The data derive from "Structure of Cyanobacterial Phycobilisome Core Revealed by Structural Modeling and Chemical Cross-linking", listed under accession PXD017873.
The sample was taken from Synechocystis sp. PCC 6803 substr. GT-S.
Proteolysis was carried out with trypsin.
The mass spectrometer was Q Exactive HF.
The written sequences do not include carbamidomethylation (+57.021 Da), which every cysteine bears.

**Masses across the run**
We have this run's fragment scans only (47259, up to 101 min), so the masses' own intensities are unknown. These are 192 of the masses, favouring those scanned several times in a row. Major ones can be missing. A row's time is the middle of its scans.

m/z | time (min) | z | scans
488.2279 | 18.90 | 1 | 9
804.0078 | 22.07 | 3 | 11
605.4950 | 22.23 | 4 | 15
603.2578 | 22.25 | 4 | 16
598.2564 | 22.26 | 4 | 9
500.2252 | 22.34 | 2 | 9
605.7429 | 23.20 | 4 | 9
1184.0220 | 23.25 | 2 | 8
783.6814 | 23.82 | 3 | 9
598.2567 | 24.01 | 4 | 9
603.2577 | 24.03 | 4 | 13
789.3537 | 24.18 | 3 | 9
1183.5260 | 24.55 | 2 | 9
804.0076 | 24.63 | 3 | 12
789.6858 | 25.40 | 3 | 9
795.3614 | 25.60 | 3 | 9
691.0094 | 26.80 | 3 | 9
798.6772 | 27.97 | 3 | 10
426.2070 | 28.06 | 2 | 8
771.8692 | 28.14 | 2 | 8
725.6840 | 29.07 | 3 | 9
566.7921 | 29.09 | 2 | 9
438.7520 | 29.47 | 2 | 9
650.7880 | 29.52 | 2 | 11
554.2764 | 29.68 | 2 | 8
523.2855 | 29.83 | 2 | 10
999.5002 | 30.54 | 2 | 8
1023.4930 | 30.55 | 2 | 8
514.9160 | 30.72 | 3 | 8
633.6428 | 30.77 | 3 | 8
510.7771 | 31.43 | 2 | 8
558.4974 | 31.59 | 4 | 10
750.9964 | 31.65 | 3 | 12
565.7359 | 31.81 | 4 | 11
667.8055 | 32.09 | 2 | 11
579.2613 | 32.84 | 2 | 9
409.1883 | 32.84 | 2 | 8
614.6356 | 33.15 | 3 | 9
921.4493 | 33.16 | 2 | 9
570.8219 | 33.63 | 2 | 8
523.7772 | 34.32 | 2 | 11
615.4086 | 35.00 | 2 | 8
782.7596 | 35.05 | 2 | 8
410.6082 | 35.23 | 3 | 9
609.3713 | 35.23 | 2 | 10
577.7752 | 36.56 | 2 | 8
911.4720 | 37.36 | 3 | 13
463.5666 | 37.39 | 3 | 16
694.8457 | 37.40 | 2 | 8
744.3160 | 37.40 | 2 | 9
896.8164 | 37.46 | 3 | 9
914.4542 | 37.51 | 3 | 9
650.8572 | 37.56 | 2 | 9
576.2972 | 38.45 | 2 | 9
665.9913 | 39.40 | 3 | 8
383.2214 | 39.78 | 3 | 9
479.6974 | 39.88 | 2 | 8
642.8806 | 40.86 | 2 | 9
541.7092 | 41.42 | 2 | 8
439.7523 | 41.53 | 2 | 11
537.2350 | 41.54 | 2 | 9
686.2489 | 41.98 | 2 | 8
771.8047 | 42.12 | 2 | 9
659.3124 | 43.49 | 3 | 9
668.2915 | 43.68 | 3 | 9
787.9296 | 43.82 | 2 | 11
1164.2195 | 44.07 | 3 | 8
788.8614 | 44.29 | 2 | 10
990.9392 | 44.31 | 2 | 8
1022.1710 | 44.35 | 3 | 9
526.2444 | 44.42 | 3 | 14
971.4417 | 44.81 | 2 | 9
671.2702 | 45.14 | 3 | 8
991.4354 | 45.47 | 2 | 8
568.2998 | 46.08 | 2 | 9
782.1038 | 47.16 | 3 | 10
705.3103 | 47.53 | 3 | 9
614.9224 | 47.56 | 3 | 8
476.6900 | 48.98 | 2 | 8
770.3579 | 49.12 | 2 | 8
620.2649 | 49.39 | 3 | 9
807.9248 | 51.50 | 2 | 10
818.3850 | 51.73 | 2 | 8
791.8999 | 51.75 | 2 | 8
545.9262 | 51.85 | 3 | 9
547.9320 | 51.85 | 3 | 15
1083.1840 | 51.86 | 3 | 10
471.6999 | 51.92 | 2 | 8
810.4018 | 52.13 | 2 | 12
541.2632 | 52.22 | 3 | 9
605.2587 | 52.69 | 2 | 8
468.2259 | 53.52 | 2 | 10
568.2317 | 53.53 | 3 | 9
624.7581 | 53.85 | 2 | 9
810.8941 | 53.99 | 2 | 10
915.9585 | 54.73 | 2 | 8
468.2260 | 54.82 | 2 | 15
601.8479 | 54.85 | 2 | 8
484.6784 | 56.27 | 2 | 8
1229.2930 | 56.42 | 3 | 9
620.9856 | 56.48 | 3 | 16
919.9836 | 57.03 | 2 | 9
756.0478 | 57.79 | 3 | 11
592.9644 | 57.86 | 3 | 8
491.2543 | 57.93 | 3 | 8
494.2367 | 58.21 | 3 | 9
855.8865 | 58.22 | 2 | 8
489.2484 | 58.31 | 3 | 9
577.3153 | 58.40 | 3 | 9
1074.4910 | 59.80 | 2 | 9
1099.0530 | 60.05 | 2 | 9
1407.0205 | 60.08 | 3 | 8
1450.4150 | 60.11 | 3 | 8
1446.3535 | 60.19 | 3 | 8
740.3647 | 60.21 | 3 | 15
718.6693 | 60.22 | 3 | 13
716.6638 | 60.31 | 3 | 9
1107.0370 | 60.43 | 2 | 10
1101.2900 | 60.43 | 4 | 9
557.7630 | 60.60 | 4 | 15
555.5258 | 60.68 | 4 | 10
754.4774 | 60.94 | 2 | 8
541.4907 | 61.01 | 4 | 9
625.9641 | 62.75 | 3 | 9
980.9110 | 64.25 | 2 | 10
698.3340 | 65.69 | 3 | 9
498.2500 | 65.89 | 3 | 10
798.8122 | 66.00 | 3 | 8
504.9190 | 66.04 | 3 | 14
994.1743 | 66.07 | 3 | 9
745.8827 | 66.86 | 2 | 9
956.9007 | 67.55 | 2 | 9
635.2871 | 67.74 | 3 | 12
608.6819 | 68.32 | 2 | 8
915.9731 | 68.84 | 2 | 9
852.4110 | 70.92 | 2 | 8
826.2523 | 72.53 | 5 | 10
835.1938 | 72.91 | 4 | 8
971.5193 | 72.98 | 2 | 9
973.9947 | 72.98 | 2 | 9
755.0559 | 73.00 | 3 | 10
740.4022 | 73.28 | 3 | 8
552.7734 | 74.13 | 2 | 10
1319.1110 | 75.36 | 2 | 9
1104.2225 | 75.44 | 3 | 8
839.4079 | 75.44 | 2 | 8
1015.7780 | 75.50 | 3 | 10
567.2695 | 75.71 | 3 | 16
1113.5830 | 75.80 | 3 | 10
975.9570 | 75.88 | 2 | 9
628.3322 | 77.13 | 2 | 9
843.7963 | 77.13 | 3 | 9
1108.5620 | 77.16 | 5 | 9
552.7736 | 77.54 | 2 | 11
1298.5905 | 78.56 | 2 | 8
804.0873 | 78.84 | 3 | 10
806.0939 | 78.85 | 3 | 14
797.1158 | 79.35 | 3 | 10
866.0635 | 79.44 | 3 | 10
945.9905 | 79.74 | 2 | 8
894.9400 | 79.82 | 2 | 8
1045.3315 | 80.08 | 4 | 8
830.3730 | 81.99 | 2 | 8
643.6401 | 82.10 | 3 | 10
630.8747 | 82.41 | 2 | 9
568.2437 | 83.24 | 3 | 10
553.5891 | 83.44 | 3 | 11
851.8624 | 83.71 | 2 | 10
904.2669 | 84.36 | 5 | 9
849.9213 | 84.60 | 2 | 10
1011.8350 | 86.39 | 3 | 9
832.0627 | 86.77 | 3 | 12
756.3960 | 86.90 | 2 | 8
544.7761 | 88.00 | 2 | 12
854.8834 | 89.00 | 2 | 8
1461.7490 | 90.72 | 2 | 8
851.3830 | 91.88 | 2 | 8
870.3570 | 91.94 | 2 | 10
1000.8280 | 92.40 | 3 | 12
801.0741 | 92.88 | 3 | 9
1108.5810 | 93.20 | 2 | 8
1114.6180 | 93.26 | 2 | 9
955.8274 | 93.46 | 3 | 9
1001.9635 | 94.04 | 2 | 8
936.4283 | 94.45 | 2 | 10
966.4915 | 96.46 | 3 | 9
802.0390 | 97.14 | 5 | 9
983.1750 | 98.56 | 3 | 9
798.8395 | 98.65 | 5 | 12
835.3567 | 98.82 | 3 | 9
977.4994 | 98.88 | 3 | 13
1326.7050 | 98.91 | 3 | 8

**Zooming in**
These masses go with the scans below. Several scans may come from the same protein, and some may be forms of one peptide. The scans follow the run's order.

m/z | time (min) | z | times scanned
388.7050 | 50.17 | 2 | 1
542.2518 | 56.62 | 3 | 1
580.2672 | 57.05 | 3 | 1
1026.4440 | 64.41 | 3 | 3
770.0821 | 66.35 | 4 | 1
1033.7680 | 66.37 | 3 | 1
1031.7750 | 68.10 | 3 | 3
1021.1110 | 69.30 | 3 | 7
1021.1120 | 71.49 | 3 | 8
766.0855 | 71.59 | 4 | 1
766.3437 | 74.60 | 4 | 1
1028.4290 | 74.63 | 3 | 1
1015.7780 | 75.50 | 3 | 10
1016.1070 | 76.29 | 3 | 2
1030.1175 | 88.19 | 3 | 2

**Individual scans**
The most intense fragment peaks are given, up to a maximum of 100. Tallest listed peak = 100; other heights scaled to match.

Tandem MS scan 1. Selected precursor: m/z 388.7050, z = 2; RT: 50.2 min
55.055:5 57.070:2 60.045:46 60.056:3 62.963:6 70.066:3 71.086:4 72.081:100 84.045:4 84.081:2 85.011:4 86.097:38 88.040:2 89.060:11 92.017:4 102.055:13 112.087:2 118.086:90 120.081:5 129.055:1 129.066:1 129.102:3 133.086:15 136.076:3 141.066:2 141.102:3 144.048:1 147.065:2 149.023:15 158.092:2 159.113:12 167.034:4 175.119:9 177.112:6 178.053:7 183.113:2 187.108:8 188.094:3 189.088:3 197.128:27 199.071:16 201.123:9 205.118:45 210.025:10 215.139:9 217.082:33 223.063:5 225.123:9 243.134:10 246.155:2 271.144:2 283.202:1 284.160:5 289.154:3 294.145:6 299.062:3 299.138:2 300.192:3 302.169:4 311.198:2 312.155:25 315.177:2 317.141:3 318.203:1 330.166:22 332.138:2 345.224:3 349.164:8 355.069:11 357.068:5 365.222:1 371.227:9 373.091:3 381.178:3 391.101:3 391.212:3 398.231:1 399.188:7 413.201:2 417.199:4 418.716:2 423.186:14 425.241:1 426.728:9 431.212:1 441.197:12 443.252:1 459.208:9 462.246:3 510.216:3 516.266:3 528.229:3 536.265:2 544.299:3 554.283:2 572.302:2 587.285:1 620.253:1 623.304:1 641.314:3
Suggested sequence: ELSELSV 0.98
Matched peaks: 72.081: imm. V, 118.086: y1, 60.045: imm. S, 205.118: y2, 86.097: imm. L/I, 217.082: internal-SE, 312.155: b3-H2O, 330.166: b3, 199.071: internal-SE-H2O, 102.055: a1, 441.197: b4-H2O, 243.134: b2, 225.123: b2-H2O, 201.123: internal-LS, 459.208: b4, 215.139: a2, 187.108: y2-H2O, 84.045: imm. E-H2O, 302.169: a3, 417.199: internal-SELS, 516.266: y5-H2O, 300.192: y3-H2O, 641.314: b6-H2O, 189.088: internal-SE-CO, 554.283: b5-H2O, 183.113: internal-LS-H2O, 431.212: a4, 443.252: internal-LSEL, 318.203: y3

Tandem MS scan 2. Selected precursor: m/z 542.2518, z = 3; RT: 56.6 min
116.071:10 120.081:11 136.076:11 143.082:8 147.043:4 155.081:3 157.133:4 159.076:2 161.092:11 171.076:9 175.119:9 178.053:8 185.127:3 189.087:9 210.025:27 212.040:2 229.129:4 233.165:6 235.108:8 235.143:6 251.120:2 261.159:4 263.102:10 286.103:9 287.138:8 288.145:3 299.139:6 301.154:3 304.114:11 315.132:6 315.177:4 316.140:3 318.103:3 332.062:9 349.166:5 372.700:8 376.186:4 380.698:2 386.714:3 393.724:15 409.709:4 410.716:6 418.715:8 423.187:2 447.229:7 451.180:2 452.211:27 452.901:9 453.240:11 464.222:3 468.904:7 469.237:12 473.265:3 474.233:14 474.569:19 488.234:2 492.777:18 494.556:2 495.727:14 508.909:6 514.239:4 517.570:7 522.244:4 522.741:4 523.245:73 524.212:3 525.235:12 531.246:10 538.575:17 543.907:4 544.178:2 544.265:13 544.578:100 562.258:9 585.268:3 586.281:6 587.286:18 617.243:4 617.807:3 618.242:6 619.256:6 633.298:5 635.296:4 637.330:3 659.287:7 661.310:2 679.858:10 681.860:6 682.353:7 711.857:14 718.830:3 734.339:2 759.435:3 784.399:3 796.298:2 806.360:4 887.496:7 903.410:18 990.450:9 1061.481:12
Suggested sequence: STDFIASPFDHMTR 0.99
Matched peaks: 452.211: y7(2+), 903.410: y7, 495.727: y8(2+), 544.265: y4, 1061.481: y9, 120.081: imm. F, 304.114: b3, 161.092: a2, 531.246: y9(2+), 286.103: b3-H2O, 189.087: b2, 990.450: y8, 171.076: b2-H2O, 175.119: y1, 659.287: y5, 522.741: y9-H2O(2+) isotope, 635.296: b6, 806.360: y6, 376.186: internal-DFI, 522.244: y9-H2O(2+), 718.830: y12(2+), 423.187: a4, 451.180: b4, 661.310: y11(2+)

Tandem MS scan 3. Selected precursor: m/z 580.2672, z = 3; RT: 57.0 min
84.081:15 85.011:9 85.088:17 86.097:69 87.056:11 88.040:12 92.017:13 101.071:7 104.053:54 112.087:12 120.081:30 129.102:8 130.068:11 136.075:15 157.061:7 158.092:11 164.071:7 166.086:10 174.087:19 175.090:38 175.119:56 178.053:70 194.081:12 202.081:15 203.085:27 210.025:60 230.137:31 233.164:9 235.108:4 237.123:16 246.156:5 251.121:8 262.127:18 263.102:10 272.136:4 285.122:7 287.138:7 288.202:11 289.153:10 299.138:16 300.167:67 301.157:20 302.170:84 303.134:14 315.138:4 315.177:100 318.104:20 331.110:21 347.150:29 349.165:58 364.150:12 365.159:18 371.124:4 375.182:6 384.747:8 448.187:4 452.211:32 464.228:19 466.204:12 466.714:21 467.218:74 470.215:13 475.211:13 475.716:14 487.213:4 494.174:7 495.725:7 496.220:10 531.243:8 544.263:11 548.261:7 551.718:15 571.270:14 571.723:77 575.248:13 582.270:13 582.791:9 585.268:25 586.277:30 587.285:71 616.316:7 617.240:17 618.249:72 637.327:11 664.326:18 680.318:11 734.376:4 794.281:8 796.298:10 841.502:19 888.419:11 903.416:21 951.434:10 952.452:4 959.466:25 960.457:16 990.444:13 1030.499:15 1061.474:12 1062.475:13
Compared with scan 2, this peptide measures about 114.05 Da heavier. Shared peaks include that scan's y1, y4, y7, y7(2+), y8, y8(2+), y9 and y9(2+). Moved by the same mass: scan 2's b2 to 303.134 (b3 here).
Suggested sequence: NSTDFIASPFDHMTR 0.75
Matched peaks: 86.097: imm. L/I, 175.119: y1, 104.053: imm. M, 452.211: y7(2+), 120.081: imm. F, 903.416: y7, 174.087: a2, 202.081: b2, 303.134: b3, 990.444: y8, 1062.475: b10-H2O, 112.087: imm. R-NH3, 1061.474: y9, 88.040: imm. D, 158.092: y1-NH3, 87.056: a1, 544.263: y4, 531.243: y9(2+), 495.725: y8(2+), 285.122: b3-H2O, 487.213: y8-NH3(2+)

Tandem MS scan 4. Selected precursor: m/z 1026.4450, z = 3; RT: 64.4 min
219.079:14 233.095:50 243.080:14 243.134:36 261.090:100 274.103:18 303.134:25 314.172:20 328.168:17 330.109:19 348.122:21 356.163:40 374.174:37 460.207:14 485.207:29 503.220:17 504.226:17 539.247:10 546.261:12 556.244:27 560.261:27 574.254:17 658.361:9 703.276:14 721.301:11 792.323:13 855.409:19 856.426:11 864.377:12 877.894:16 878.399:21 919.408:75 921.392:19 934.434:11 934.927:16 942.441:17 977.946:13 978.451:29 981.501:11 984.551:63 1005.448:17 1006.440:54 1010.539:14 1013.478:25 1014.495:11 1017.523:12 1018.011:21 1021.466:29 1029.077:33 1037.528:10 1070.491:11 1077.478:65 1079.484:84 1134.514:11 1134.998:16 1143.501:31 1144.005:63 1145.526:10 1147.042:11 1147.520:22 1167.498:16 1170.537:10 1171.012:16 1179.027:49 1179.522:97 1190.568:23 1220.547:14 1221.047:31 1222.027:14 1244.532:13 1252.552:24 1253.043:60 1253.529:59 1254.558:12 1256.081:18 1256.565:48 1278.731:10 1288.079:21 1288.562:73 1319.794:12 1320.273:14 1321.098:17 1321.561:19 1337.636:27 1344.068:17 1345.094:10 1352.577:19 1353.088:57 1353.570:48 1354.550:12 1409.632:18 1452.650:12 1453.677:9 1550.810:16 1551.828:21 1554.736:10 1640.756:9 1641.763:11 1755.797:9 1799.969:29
Suggested sequence: EMIEAM[+15.9949]AEDSSLNSTDFIASPFDHM[+15.9949]TR 0.98
Matched peaks: 261.090: b2, 1179.522: y21(2+) isotope, 919.408: y7, 1077.478: y9, 1144.005: y20(2+) isotope, 1253.043: y22(2+) isotope, 1353.088: y24(2+) isotope, 1006.440: y8, 233.095: a2, 1179.027: y21(2+), 356.163: b3-H2O, 374.174: b3, 1221.047: y22-CH4SO(2+) isotope, 1143.501: y20(2+), 1021.466: y18(2+), 485.207: b4-H2O, 978.451: y17(2+) isotope, 1337.636: y11, 556.244: b5-H2O, 560.261: y4, 1013.478: y9-CH4SO, 1252.552: y22(2+), 1190.568: y10, 348.122: internal-EAM[+15.9949], 878.399: y15(2+) isotope, 314.172: internal-IEA, 330.109: internal-EAM[+15.9949]-H2O, 1352.577: y24(2+), 855.409: y7-CH4SO, 503.220: b4, 942.441: y8-CH4SO, 574.254: b5, 1344.068: y24-NH3(2+), 877.894: y15(2+), 1134.998: y20-NH3(2+), 703.276: b6-H2O, 243.080: b2-H2O, 1220.547: y22-CH4SO(2+), 460.207: y7(2+), 977.946: y17(2+), 792.323: b7, 1452.650: y12, 546.261: a5, 934.434: y16(2+), 1641.763: y14 isotope, 539.247: y9(2+), 1640.756: y14

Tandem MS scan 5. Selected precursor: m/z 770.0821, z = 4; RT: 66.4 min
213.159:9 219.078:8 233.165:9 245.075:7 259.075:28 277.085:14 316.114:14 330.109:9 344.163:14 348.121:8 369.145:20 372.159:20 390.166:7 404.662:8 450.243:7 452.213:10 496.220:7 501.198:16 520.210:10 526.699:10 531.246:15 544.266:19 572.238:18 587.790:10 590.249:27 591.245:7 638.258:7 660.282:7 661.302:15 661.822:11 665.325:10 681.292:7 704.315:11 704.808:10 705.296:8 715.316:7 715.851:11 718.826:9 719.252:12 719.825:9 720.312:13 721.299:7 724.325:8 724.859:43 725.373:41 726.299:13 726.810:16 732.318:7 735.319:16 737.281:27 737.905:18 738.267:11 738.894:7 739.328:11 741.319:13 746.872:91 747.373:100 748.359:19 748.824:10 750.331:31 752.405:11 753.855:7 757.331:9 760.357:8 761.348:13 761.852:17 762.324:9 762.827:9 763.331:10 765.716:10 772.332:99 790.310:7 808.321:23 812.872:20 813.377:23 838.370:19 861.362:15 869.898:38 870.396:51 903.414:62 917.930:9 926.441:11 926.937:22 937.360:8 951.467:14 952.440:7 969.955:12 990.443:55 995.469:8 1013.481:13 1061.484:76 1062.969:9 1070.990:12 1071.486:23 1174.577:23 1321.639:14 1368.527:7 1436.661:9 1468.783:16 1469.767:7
Against scan 2, the neutral mass is about 1452.57 Da heavier. The peaks in common include that scan's y4, y7, y7(2+), y8, y9, y9(2+) and y12(2+).
Suggested sequence: EM[+15.9949]IEAM[+15.9949]AEDSSLNSTDFIASPFDHMTR 0.99
Matched peaks: 1061.484: y9, 903.414: y7, 990.443: y8, 870.396: y15(2+) isotope, 869.898: y15(2+), 259.075: b2-H2O, 737.281: b6, 590.249: b5, 1174.577: y10, 808.321: b7, 1071.486: y19(2+) isotope, 813.377: y14(2+) isotope, 926.937: y16(2+) isotope, 812.872: y14(2+), 372.159: b3-H2O, 544.266: y4, 572.238: b5-H2O, 501.198: b4-H2O, 531.246: y9(2+), 1321.639: y11, 277.085: b2, 316.114: internal-AED, 1013.481: y18(2+), 969.955: y17(2+), 1070.990: y19(2+), 926.441: y16(2+), 452.213: y7(2+), 587.790: y10(2+), 917.930: y16-NH3(2+), 757.331: y20(3+), 1436.661: y12, 718.826: y12(2+), 330.109: internal-EAM[+15.9949]-H2O, 348.121: internal-EAM[+15.9949], 937.360: b8, 760.357: y13-H2O(2+), 790.310: b7-H2O, 390.166: b3

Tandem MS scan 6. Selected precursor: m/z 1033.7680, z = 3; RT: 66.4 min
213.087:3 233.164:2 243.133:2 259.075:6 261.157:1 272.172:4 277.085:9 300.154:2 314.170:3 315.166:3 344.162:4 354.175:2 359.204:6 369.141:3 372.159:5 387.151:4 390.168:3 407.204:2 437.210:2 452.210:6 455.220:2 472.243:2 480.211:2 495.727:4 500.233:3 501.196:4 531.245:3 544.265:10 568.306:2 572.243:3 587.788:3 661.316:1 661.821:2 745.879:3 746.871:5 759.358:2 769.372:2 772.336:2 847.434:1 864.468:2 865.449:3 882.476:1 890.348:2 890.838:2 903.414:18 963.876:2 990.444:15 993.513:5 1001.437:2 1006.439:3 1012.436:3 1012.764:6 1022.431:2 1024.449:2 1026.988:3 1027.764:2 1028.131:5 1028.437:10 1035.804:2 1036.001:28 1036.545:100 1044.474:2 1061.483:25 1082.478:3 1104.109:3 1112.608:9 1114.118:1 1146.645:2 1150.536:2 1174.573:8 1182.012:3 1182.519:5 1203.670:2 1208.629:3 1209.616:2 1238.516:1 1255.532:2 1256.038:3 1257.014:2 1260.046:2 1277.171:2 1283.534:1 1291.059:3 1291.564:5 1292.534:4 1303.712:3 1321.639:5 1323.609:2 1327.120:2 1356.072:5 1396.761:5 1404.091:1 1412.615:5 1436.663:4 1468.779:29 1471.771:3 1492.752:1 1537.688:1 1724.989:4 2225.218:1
Relative to scan 5, the neutral mass is about 21.98 Da heavier. The peaks in common include scan 5's y7(2+), y8, y9, y9(2+), y10, y10(2+), y11 and y12.
Suggested sequence: EM[+15.9949]IEAMAEDSSLNSTDFIASPFDHMTR, carrying a potassium ion in place of a proton (+37.956 Da) at an undetermined site 0.90
Matched peaks: 1061.483: y9, 903.414: y7, 990.444: y8, 544.265: y4, 277.085: b2, 1174.573: y10, 259.075: b2-H2O, 452.210: y7(2+), 1012.764: prec-CH4SO(3+) isotope, 372.159: b3-H2O, 1321.639: y11, 1436.663: y12, 495.727: y8(2+), 501.196: b4-H2O, 390.168: b3, 572.243: b5-H2O, 1256.038: y22(2+) isotope, 315.166: internal-SLN, 213.087: b2-CH4SO, 531.245: y9(2+), 1012.436: prec-CH4SO(3+), 314.170: internal-IEA, 587.788: y10(2+), 407.204: y3, 1255.532: y22(2+), 1027.764: prec-H2O(3+), 661.316: y11(2+)

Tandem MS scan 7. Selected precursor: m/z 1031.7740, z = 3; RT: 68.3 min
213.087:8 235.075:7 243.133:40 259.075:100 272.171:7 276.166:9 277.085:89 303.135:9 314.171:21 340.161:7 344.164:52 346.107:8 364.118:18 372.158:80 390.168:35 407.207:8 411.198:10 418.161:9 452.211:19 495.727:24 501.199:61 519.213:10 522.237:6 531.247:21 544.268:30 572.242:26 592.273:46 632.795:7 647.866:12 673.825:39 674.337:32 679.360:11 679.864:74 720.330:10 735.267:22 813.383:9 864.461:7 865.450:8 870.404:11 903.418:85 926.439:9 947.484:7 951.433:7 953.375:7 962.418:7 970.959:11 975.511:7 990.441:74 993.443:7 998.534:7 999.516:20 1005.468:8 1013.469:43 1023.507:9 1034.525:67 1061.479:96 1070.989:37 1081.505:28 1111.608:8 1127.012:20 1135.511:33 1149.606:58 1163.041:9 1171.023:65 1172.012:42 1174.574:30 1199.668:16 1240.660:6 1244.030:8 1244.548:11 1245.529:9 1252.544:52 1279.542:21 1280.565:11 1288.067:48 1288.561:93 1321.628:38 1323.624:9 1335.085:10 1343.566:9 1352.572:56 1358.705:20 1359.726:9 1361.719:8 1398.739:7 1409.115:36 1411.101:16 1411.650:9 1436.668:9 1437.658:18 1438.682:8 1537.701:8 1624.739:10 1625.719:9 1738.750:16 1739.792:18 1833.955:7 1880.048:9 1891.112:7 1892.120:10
Relative to scan 4, the neutral mass is about 15.99 Da heavier. Shared peaks include that scan's y22(2+) and y24(2+). Shifted by that mass: that scan's b2 to 277.085, b3 to 390.168, b4 to 519.213.
Suggested sequence: EM[+15.9949]IEAM[+31.9898]AEDSSLNSTDFIASPFDHMTR 0.90
Matched peaks: 259.075: b2-H2O, 1061.479: y9, 1288.561: y23(2+) isotope, 277.085: b2, 903.418: y7, 372.158: b3-H2O, 990.441: y8, 1171.023: y21(2+), 501.199: b4-H2O, 1352.572: y24(2+), 1252.544: y22(2+), 1288.067: y23(2+), 1013.469: y18(2+), 243.133: internal-IE, 1321.628: y11, 1070.989: y19(2+), 1409.115: y25(2+), 390.168: b3, 1135.511: y20(2+), 1174.574: y10, 544.268: y4, 572.242: b5-H2O, 495.727: y8(2+), 735.267: b6-H2O, 314.171: internal-IEA, 531.247: y9(2+), 1279.542: y23-NH3(2+), 1127.012: y20-NH3(2+), 452.211: y7(2+), 364.118: internal-EAM[+31.9898], 519.213: b4, 1624.739: y14, 1343.566: y24-H2O(2+), 276.166: y2, 926.439: y16(2+), 1436.668: y12, 1537.701: y13, 407.207: y3, 213.087: b2-CH4SO, 1244.030: y22-NH3(2+), 346.107: internal-EAM[+31.9898]-H2O, 235.075: internal-AM[+31.9898], 953.375: b8, 522.237: y9-H2O(2+)

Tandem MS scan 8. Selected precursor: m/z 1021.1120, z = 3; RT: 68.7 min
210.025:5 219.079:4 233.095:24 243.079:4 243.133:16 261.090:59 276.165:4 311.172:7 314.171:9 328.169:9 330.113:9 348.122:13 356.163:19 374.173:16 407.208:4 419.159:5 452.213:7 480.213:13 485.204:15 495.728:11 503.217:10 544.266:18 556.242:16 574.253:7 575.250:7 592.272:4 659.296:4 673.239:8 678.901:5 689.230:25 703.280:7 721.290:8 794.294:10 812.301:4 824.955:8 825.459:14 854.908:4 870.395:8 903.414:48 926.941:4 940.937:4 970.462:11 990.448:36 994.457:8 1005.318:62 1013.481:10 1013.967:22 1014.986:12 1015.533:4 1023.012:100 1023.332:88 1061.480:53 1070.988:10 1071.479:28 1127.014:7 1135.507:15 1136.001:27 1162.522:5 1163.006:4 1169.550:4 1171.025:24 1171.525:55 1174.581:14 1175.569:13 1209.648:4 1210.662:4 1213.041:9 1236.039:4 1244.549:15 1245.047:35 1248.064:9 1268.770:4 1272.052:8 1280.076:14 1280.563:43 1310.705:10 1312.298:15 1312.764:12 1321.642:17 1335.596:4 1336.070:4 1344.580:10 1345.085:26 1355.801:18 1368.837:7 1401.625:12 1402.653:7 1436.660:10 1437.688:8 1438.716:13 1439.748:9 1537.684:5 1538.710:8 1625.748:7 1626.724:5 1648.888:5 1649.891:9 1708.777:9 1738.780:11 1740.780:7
Against scan 5, the neutral mass is about 15.99 Da lighter. Recurring here: that scan's y7(2+), y8, y9, y10, y11, y12, y18(2+) and y19(2+). Moved by the same mass: scan 5's b3 to 374.173, b5 to 574.253, b6 to 721.290.
Suggested sequence: EMIEAM[+15.9949]AEDSSLNSTDFIASPFDHMTR 0.99
Matched peaks: 261.090: b2, 1171.525: y21(2+) isotope, 1061.480: y9, 903.414: y7, 990.448: y8, 1245.047: y22(2+) isotope, 1136.001: y20(2+) isotope, 1345.085: y24(2+) isotope, 1171.025: y21(2+), 233.095: a2, 356.163: b3-H2O, 544.266: y4, 1321.642: y11, 556.242: b5-H2O, 374.173: b3, 1135.507: y20(2+), 485.204: b4-H2O, 1244.549: y22(2+), 1174.581: y10, 1280.076: y23(2+), 348.122: internal-EAM[+15.9949], 1738.780: y15, 495.728: y8(2+), 1344.580: y24(2+), 503.217: b4, 1436.660: y12, 1070.988: y19(2+), 1013.481: y18(2+), 330.113: internal-EAM[+15.9949]-H2O, 1248.064: y23-CH4SO(2+), 314.171: internal-IEA, 721.290: b6, 574.253: b5, 1127.014: y20-NH3(2+), 703.280: b6-H2O, 452.213: y7(2+), 1537.684: y13, 419.159: internal-EAM[+15.9949]A, 1162.522: y21-NH3(2+), 1335.596: y24-H2O(2+), 407.208: y3, 1236.039: y22-NH3(2+), 276.165: y2, 1336.070: y24-NH3(2+), 243.079: b2-H2O, 659.296: y5

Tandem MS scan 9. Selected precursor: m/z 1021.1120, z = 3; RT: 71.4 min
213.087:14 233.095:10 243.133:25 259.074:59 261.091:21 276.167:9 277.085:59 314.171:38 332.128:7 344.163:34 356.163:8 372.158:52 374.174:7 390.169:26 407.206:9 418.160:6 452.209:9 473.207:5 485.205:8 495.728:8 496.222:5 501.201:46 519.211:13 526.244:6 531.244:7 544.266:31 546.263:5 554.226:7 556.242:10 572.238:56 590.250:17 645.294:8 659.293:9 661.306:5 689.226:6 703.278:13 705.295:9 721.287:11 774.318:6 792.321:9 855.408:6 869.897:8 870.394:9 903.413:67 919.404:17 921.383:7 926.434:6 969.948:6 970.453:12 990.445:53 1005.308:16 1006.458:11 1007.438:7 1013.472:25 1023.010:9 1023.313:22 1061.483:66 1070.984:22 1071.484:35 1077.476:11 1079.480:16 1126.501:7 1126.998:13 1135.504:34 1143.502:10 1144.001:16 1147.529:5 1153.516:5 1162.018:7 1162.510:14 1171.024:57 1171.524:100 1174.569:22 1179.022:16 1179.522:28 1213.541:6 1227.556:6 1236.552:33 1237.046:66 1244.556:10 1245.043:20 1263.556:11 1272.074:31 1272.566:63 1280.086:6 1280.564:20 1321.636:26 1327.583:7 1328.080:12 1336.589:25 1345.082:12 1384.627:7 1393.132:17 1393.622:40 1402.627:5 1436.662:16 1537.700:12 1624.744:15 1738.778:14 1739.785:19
The same precursor as scan 8, but 3 min later. A modification may sit on another residue here, which would move the fragments between the two sites. Recurring here: scan 8's y11, y12, y13, y15, y18(2+), y19(2+), y20(2+) and y21(2+).
Suggested sequence: EM[+15.9949]IEAMAEDSSLNSTDFIASPFDHMTR 0.99
Matched peaks: 1171.524: y21(2+) isotope, 903.413: y7, 1061.483: y9, 1237.046: y22(2+) isotope, 1272.566: y23(2+) isotope, 259.074: b2-H2O, 277.085: b2, 1171.024: y21(2+), 572.238: b5-H2O, 990.445: y8, 372.158: b3-H2O, 501.201: b4-H2O, 1393.622: y25(2+) isotope, 314.171: internal-IEA, 1071.484: y19(2+) isotope, 1135.504: y20(2+), 1236.552: y22(2+), 544.266: y4, 1272.074: y23(2+), 390.169: b3, 1321.636: y11, 1336.589: y24(2+), 243.133: internal-IE, 1013.472: y18(2+), 1174.569: y10, 1070.984: y19(2+), 1739.785: y15 isotope, 590.250: b5, 1393.132: y25(2+), 1436.662: y12, 1624.744: y14, 1162.510: y21-NH3(2+), 213.087: b2-CH4SO, 1738.778: y15, 519.211: b4, 1126.998: y20-NH3(2+), 703.278: b6-H2O, 970.453: y17(2+) isotope, 1537.700: y13, 1328.080: y24-H2O(2+) isotope, 1263.556: y23-NH3(2+), 721.287: b6, 233.095: internal-MT, 659.293: y5, 870.394: y15(2+) isotope, 452.209: y7(2+), 792.321: b7, 407.206: y3, 276.167: y2, 495.728: y8(2+), 869.897: y15(2+), 1162.018: y21-H2O(2+), 1126.501: y20-H2O(2+), 531.244: y9(2+), 1384.627: y25-NH3(2+), 332.128: internal-EAM, 1327.583: y24-H2O(2+), 969.948: y17(2+), 926.434: y16(2+), 774.318: b7-H2O

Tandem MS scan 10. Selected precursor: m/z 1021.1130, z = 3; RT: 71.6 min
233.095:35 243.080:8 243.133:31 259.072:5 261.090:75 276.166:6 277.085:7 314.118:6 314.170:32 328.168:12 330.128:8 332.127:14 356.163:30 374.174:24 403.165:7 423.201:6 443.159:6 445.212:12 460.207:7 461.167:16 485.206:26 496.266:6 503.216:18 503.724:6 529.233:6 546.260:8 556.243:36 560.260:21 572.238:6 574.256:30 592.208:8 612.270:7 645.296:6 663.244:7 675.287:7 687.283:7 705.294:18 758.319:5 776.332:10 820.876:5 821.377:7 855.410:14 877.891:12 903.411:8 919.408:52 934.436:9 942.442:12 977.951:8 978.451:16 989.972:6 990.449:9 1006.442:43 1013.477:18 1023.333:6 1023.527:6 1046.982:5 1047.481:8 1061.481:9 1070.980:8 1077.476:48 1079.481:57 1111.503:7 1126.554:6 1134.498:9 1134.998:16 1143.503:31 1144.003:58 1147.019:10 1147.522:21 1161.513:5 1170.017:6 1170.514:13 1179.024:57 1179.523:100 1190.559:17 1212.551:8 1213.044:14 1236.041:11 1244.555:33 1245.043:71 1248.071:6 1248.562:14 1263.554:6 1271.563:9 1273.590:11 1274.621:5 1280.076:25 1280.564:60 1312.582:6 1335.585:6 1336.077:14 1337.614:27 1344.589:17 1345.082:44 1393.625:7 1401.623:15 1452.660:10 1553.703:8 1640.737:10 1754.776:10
The same precursor as scan 8, but 3 min later. A modification may sit on another residue here, which would move the fragments between the two sites. The peaks in common include that scan's b2, b3, b4, b5, y2 and y24(2+).
Suggested sequence: EMIEAMAEDSSLNSTDFIASPFDHM[+15.9949]TR 0.99
Matched peaks: 1179.523: y21(2+) isotope, 261.090: b2, 1144.003: y20(2+) isotope, 1179.024: y21(2+), 919.408: y7, 1077.476: y9, 1345.082: y24(2+) isotope, 1006.442: y8, 556.243: b5-H2O, 233.095: a2, 314.170: internal-IEA, 1143.503: y20(2+), 243.133: internal-IE, 356.163: b3-H2O, 574.256: b5, 485.206: b4-H2O, 374.174: b3, 560.260: y4, 1147.522: y21-CH4SO(2+) isotope, 1013.477: y9-CH4SO, 503.216: b4, 705.294: b6, 1344.589: y24(2+), 1190.559: y10, 1134.998: y20-NH3(2+), 978.451: y17(2+) isotope, 1336.077: y24-NH3(2+), 332.127: internal-EAM, 855.410: y7-CH4SO, 1170.514: y21-NH3(2+), 445.212: internal-MIEA, 877.891: y15(2+), 942.442: y8-CH4SO, 1754.776: y15, 1147.019: y21-CH4SO(2+), 776.332: b7, 1452.660: y12, 1640.737: y14, 1134.498: y20-H2O(2+), 934.436: y16(2+), 977.951: y17(2+), 546.260: a5, 1553.703: y13, 243.080: b2-H2O, 687.283: b6-H2O, 1111.503: y20-CH4SO(2+), 821.377: y14(2+) isotope, 460.207: y7(2+), 403.165: y6-NH3(2+), 675.287: y5, 1170.017: y21-H2O(2+), 1335.585: y24-H2O(2+), 1312.582: y24-CH4SO(2+), 423.201: y3, 314.118: internal-EAM-H2O, 496.266: y4-CH4SO, 276.166: y2, 503.724: y8(2+), 758.319: b7-H2O, 820.876: y14(2+)

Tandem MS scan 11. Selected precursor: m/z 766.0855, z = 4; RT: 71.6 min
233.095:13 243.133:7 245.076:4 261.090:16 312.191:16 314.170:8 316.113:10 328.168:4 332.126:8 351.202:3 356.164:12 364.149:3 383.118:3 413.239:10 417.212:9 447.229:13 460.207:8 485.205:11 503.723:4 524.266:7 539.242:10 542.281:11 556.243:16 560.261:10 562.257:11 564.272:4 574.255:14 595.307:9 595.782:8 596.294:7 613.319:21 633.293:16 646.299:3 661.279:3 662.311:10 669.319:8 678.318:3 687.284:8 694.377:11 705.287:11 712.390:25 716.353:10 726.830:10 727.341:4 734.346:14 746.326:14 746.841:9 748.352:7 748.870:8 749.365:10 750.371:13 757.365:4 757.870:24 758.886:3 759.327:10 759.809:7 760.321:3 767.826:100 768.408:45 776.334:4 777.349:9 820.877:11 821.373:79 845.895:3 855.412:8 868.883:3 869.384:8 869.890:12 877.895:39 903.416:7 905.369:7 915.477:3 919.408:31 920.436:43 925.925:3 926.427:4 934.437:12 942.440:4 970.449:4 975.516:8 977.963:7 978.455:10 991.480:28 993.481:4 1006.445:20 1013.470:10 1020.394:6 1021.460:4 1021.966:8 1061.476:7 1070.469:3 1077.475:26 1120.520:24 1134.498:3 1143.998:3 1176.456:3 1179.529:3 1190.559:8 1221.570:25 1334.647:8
Same neutral mass as scan 10, in a different charge state and at about the same time. Shared peaks include scan 10's y8, y8(2+), y9, y10, y14(2+), y15(2+), y16(2+) and y17(2+).
Suggested sequence: EMIEAMAEDSSLNSTDFIASPFDHM[+15.9949]TR 0.99
Matched peaks: 877.895: y15(2+), 919.408: y7, 1077.475: y9, 1006.445: y8, 556.243: b5-H2O, 261.090: b2, 574.255: b5, 233.095: a2, 869.890: y15-NH3(2+) isotope, 356.164: b3-H2O, 934.437: y16(2+), 820.877: y14(2+), 705.287: b6, 485.205: b4-H2O, 560.261: y4, 316.113: internal-AED, 726.830: y12(2+), 539.242: y9(2+), 777.349: y13(2+), 1021.966: y18(2+) isotope, 855.412: y7-CH4SO, 669.319: y11(2+), 869.384: y15-NH3(2+), 332.126: internal-EAM, 460.207: y7(2+), 314.170: internal-IEA, 595.782: y10(2+), 1190.559: y10, 687.284: b6-H2O, 977.963: y17(2+), 905.369: b8, 1020.394: b9, 942.440: y8-CH4SO, 1021.460: y18(2+), 926.427: y16-NH3(2+) isotope, 503.723: y8(2+), 776.334: b7, 1070.469: y19-NH3(2+), 845.895: y15-CH4SO(2+), 1134.498: y20-H2O(2+), 868.883: y15-H2O(2+), 364.149: internal-TDF, 1176.456: b11-H2O, 925.925: y16-NH3(2+)

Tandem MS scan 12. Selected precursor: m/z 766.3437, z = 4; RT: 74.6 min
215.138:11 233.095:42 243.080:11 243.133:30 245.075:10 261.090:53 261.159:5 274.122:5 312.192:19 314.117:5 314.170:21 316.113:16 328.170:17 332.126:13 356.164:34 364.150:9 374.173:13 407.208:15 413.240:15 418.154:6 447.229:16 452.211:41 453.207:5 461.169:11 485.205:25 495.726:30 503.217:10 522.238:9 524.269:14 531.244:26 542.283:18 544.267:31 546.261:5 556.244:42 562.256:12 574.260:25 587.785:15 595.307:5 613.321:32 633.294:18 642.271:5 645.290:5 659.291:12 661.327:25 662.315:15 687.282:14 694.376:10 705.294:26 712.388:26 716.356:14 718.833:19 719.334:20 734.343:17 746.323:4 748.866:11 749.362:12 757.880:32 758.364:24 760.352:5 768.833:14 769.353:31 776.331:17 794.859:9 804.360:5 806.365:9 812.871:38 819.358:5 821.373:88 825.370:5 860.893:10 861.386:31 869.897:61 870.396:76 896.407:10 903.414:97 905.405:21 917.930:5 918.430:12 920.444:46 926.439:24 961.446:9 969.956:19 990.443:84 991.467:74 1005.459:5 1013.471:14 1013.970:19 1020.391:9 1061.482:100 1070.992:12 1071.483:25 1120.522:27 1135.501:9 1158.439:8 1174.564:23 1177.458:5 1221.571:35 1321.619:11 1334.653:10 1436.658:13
Suggested sequence: EMIEAM[+15.9949]AEDSSLNSTDFIASPFDHMTR picked at isotope +1 0.90
Matched peaks: 1061.482: y9, 903.414: y7, 990.443: y8, 870.396: y15(2+) isotope, 869.897: y15(2+), 261.090: b2, 556.244: b5-H2O, 233.095: a2, 452.211: y7(2+), 812.871: y14(2+), 356.164: b3-H2O, 769.353: y13(2+), 544.267: y4, 861.386: y15-NH3(2+), 495.726: y8(2+), 243.133: internal-IE, 531.244: y9(2+), 661.327: y11(2+), 485.205: b4-H2O, 574.260: b5, 926.439: y16(2+), 1174.564: y10, 314.170: internal-IEA, 719.334: y12(2+) isotope, 1013.970: y18(2+) isotope, 718.833: y12(2+), 969.956: y17(2+), 316.113: internal-AED, 587.785: y10(2+), 407.208: y3, 1013.471: y18(2+), 374.173: b3, 1436.658: y12, 918.430: y16-NH3(2+) isotope, 659.291: y5, 1070.992: y19(2+), 215.138: internal-IE-CO, 1321.619: y11, 243.080: b2-H2O, 503.217: b4, 860.893: y15-H2O(2+), 245.075: internal-ED, 806.365: y6, 1135.501: y20(2+), 522.238: y9-H2O(2+), 364.150: internal-TDF, 961.446: y17-NH3(2+), 418.154: internal-NSTD, 642.271: y5-NH3, 760.352: y13-H2O(2+), 546.261: a5, 917.930: y16-NH3(2+), 261.159: internal-FI, 804.360: y14-NH3(2+)

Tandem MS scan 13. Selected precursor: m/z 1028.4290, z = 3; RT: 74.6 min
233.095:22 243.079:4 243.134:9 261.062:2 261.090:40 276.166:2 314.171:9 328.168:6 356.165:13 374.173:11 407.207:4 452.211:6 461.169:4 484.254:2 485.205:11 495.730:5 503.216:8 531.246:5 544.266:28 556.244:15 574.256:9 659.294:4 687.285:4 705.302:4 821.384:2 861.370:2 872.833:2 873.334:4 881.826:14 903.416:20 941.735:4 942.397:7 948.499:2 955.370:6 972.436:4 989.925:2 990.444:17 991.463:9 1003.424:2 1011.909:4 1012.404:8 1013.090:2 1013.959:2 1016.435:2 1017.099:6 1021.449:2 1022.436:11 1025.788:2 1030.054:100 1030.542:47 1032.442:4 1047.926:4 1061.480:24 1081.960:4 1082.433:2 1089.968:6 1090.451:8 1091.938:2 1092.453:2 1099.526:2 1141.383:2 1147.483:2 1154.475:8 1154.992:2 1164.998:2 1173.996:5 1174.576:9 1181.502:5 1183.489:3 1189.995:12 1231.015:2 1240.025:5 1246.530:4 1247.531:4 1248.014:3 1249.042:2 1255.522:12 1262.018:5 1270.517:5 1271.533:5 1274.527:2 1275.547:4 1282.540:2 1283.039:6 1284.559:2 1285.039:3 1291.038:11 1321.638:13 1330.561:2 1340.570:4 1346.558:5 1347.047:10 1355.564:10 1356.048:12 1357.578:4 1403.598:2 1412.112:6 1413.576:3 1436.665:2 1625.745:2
Compared with scan 4, this peptide measures about 5.95 Da heavier. Recurring here: that scan's b2, b3, b4 and b5. Shifted by that mass, divided by the ion's charge: scan 4's y22(2+) to 1255.522, y24(2+) to 1355.564.
Suggested sequence: EMIEAMAEDSSLNSTDFIASPFDHMTR and a calcium ion in place of two protons (+37.947 Da), position not fixed by the fragments 0.90
Matched peaks: 261.090: b2, 544.266: y4, 1061.480: y9, 233.095: a2, 903.416: y7, 990.444: y8, 556.244: b5-H2O, 1321.638: y11, 356.165: b3-H2O, 1189.995: y21(2+), 1255.522: y22(2+), 1291.038: y23(2+), 1022.436: prec-H2O(3+), 374.173: b3, 485.205: b4-H2O, 1355.564: y24(2+), 1347.047: y24-NH3(2+), 574.256: b5, 243.134: internal-IE, 314.171: internal-IEA, 1174.576: y10, 503.216: b4, 1154.475: y20(2+), 1089.968: y19(2+), 452.211: y7(2+), 1412.112: y25(2+), 495.730: y8(2+), 531.246: y9(2+), 1181.502: y21-NH3(2+), 1346.558: y24-H2O(2+), 705.302: b6, 243.079: b2-H2O, 687.285: b6-H2O, 1246.530: y22-H2O(2+), 659.294: y5, 407.207: y3, 941.735: y25(3+), 972.436: y8-H2O, 276.166: y2, 861.370: y15-NH3(2+), 1282.540: y23-NH3(2+), 1436.665: y12, 1403.598: y25-NH3(2+)

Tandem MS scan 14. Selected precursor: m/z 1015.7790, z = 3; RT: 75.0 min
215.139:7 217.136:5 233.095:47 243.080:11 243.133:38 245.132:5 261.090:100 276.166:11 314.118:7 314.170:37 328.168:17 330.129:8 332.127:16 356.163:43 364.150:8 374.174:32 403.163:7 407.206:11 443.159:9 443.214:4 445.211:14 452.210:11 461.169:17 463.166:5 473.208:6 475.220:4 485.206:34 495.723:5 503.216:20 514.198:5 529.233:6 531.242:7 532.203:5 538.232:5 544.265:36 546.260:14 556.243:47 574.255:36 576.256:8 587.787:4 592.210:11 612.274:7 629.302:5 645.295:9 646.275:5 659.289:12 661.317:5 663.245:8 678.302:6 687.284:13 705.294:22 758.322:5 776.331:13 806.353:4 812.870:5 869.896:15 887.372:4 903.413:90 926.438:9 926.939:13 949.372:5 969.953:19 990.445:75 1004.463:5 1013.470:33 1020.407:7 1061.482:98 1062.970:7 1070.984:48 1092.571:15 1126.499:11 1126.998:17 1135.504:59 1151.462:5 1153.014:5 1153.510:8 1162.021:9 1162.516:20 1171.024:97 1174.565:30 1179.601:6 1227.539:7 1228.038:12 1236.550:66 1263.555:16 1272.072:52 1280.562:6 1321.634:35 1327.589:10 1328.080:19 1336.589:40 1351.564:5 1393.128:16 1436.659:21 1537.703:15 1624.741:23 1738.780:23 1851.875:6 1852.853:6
Compared with scan 11, the neutral mass is about 16.00 Da lighter. Recurring here: that scan's b2, b5, b6, b7 and b9. Moved by the same mass, divided by the ion's charge: that scan's y4 to 544.265, y7 to 903.413, y7(2+) to 452.210, y8 to 990.445, y8(2+) to 495.723.
Suggested sequence: EMIEAMAEDSSLNSTDFIASPFDHMTR 0.99
Matched peaks: 261.090: b2, 1061.482: y9, 1171.024: y21(2+), 903.413: y7, 990.445: y8, 1236.550: y22(2+), 1135.504: y20(2+), 1272.072: y23(2+), 1070.984: y19(2+), 233.095: a2, 556.243: b5-H2O, 356.163: b3-H2O, 1336.589: y24(2+), 243.133: internal-IE, 314.170: internal-IEA, 544.265: y4, 574.255: b5, 1321.634: y11, 485.206: b4-H2O, 1013.470: y18(2+), 374.174: b3, 1174.565: y10, 1624.741: y14, 1738.780: y15, 705.294: b6, 1436.659: y12, 1162.516: y21-NH3(2+), 503.216: b4, 1328.080: y24-NH3(2+), 969.953: y17(2+), 1126.998: y20-NH3(2+), 1393.128: y25(2+), 332.127: internal-EAM, 1263.555: y23-NH3(2+), 1537.703: y13, 869.896: y15(2+), 445.211: internal-MIEA, 546.260: a5, 926.939: y16(2+) isotope, 687.284: b6-H2O, 776.331: b7, 1228.038: y22-NH3(2+), 659.289: y5, 1126.499: y20-H2O(2+), 452.210: y7(2+), 243.080: b2-H2O, 407.206: y3, 276.166: y2, 1162.021: y21-H2O(2+), 926.438: y16(2+), 364.150: internal-TDF, 531.242: y9(2+), 1227.539: y22-H2O(2+), 215.139: internal-IE-CO, 314.118: internal-EAM-H2O, 1020.407: b9, 403.163: internal-EAMA, 1851.875: y16, 758.322: b7-H2O, 495.723: y8(2+), 1004.463: y18-H2O(2+), 812.870: y14(2+), 661.317: y11(2+), 245.132: internal-MI, 217.136: internal-MI-CO, 475.220: a4, 806.353: y6, 587.787: y10(2+)

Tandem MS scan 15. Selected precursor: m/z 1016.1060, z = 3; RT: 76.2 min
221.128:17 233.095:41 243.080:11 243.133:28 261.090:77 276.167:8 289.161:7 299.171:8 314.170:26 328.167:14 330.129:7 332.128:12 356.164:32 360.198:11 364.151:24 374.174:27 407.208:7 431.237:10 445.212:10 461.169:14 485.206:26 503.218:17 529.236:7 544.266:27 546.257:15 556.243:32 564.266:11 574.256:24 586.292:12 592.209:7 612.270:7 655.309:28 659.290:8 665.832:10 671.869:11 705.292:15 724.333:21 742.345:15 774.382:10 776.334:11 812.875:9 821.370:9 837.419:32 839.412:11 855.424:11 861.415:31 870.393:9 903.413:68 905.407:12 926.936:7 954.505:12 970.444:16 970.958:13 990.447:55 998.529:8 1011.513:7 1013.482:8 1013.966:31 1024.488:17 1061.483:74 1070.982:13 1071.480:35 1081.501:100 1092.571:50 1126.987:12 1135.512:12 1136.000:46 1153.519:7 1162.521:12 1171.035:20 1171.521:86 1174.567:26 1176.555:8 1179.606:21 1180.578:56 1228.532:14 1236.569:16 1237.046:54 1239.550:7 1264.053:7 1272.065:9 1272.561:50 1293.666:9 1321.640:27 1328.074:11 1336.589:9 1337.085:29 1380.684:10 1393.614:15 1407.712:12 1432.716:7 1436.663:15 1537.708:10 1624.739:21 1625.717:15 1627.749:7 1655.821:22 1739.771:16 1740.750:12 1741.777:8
Relative to scan 14, this peptide measures about 0.98 Da heavier. Recurring here: that scan's y8, y9, y10, y11, y12, y13, y14 and y14(2+). Shifted by that mass, divided by the ion's charge: that scan's y15 to 1739.771, y15(2+) to 870.393, y16(2+) to 926.936, y17(2+) to 970.444, y18(2+) to 1013.966.
Suggested sequence: EMIEAMAEDSSLN[+0.9840]STDFIASPFDHMTR 0.99
Matched peaks: 1171.521: y21(2+), 261.090: b2, 1061.483: y9, 903.413: y7, 990.447: y8, 1237.046: y22(2+), 1272.561: y23(2+), 1136.000: y20(2+), 233.095: a2, 1071.480: y19(2+), 556.243: b5-H2O, 356.164: b3-H2O, 1013.966: y18(2+), 1337.085: y24(2+), 243.133: internal-IE, 544.266: y4, 1321.640: y11, 374.174: b3, 1174.567: y10, 314.170: internal-IEA, 485.206: b4-H2O, 364.151: internal-TDF, 574.256: b5, 1624.739: y14, 503.218: b4, 1739.771: y15, 970.444: y17(2+), 705.292: b6, 1393.614: y25(2+), 1436.663: y12, 546.257: a5, 1228.532: y22-NH3(2+), 1126.987: y20-H2O(2+), 1162.521: y21-H2O(2+), 332.128: internal-EAM, 776.334: b7, 243.080: b2-H2O, 1328.074: y24-H2O(2+), 445.212: internal-MIEA, 1537.708: y13, 812.875: y14(2+), 870.393: y15(2+), 276.167: y2, 659.290: y5, 926.936: y16(2+), 1264.053: y23-NH3(2+), 407.208: y3

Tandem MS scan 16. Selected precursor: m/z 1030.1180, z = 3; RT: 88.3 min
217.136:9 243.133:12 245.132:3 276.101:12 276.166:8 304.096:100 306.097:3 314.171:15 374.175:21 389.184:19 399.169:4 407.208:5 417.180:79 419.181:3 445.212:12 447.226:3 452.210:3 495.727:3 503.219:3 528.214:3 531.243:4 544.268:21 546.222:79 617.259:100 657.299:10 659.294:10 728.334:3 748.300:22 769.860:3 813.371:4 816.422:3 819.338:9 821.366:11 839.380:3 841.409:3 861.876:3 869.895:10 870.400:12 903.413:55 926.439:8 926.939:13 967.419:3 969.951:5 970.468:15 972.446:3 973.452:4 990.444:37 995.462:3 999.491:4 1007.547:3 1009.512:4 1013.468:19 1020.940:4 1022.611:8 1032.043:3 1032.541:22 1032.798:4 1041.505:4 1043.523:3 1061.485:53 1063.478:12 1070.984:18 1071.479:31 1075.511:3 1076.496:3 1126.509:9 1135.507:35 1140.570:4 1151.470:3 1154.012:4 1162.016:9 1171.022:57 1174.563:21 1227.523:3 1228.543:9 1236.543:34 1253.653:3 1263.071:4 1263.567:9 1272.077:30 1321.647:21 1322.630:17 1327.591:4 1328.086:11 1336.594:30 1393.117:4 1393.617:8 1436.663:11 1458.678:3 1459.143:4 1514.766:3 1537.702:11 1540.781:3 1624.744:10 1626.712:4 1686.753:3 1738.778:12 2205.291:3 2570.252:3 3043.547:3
Against scan 14, the neutral mass is about 43.02 Da heavier. The peaks in common include scan 14's y17(2+), y18(2+), y19(2+), y20(2+), y21(2+), y22(2+), y24(2+) and y25(2+). Shifted by that mass: scan 14's b3 to 417.180, b4 to 546.222, b5 to 617.259, b6 to 748.300, b7 to 819.338.
Suggested sequence: [+43.0058]-EMIEAMAEDSSLNSTDFIASPFDHMTR 0.90
Matched peaks: 304.096: b2, 617.259: b5, 546.222: b4, 417.180: b3, 1171.022: y21(2+), 903.413: y7, 1061.485: y9, 990.444: y8, 1135.507: y20(2+), 1236.543: y22(2+), 1071.479: y19(2+) isotope, 1336.594: y24(2+), 748.300: b6, 1174.563: y10, 544.268: y4, 1321.647: y11, 374.175: internal-MIE, 1013.468: y18(2+), 389.184: a3, 1070.984: y19(2+), 314.171: internal-IEA, 926.939: y16(2+) isotope, 445.212: internal-MIEA, 243.133: internal-IE, 276.101: a2, 870.400: y15(2+) isotope, 1738.778: y15, 1436.663: y12, 1537.702: y13, 1328.086: y24-H2O(2+) isotope, 1624.744: y14, 659.294: y5, 869.895: y15(2+), 819.338: b7, 1162.016: y21-H2O(2+), 1126.509: y20-H2O(2+), 217.136: internal-MI-CO, 276.166: y2, 1393.617: y25(2+) isotope, 926.439: y16(2+), 407.208: y3, 969.951: y17(2+), 531.243: y9(2+), 1393.117: y25(2+), 1327.591: y24-H2O(2+), 399.169: b3-H2O, 528.214: b4-H2O, 245.132: internal-MI, 452.210: y7(2+), 447.226: internal-DFIA, 495.727: y8(2+)

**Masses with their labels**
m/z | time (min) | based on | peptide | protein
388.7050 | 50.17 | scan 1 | ELSELSV | apcF
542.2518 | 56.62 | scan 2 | STDFIASPFDHMTR | apcF
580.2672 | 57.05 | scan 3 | NSTDFIASPFDHMTR (uncertain) | apcF, if the peptide is right
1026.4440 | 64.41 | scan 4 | EMIEAM[+15.9949]AEDSSLNSTDFIASPFDHM[+15.9949]TR | apcF
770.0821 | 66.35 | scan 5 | EM[+15.9949]IEAM[+15.9949]AEDSSLNSTDFIASPFDHMTR | apcF
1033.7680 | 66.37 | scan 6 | EM[+15.9949]IEAMAEDSSLNSTDFIASPFDHMTR with a potassium ion in place of a proton (+37.956 Da); the site is not settled | apcF
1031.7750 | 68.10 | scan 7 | EM[+15.9949]IEAM[+31.9898]AEDSSLNSTDFIASPFDHMTR | apcF
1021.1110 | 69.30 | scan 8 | EMIEAM[+15.9949]AEDSSLNSTDFIASPFDHMTR | apcF
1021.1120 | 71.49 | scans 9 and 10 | EM[+15.9949]IEAMAEDSSLNSTDFIASPFDHMTR | apcF
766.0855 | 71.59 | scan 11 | EMIEAMAEDSSLNSTDFIASPFDHM[+15.9949]TR | apcF
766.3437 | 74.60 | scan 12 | EMIEAM[+15.9949]AEDSSLNSTDFIASPFDHMTR picked at isotope +1 | apcF
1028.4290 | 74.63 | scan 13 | EMIEAMAEDSSLNSTDFIASPFDHMTR, carrying a calcium ion in place of two protons (+37.947 Da) at an undetermined site | apcF
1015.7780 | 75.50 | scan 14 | EMIEAMAEDSSLNSTDFIASPFDHMTR | apcF
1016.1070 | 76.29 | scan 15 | EMIEAMAEDSSLN[+0.9840]STDFIASPFDHMTR | apcF
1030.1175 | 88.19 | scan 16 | [+43.0058]-EMIEAMAEDSSLNSTDFIASPFDHMTR | apcF

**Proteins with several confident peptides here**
- Scans 1, 2, 4, 5, 6, 7, 8, 9, 10, 11, 12, 13, 14, 15 and 16: 3 peptides of Allophycocyanin subunit beta-18 (apcF, P74551). These scans cover residues 136-169 of its 169 residues. Scan 3 may belong here too.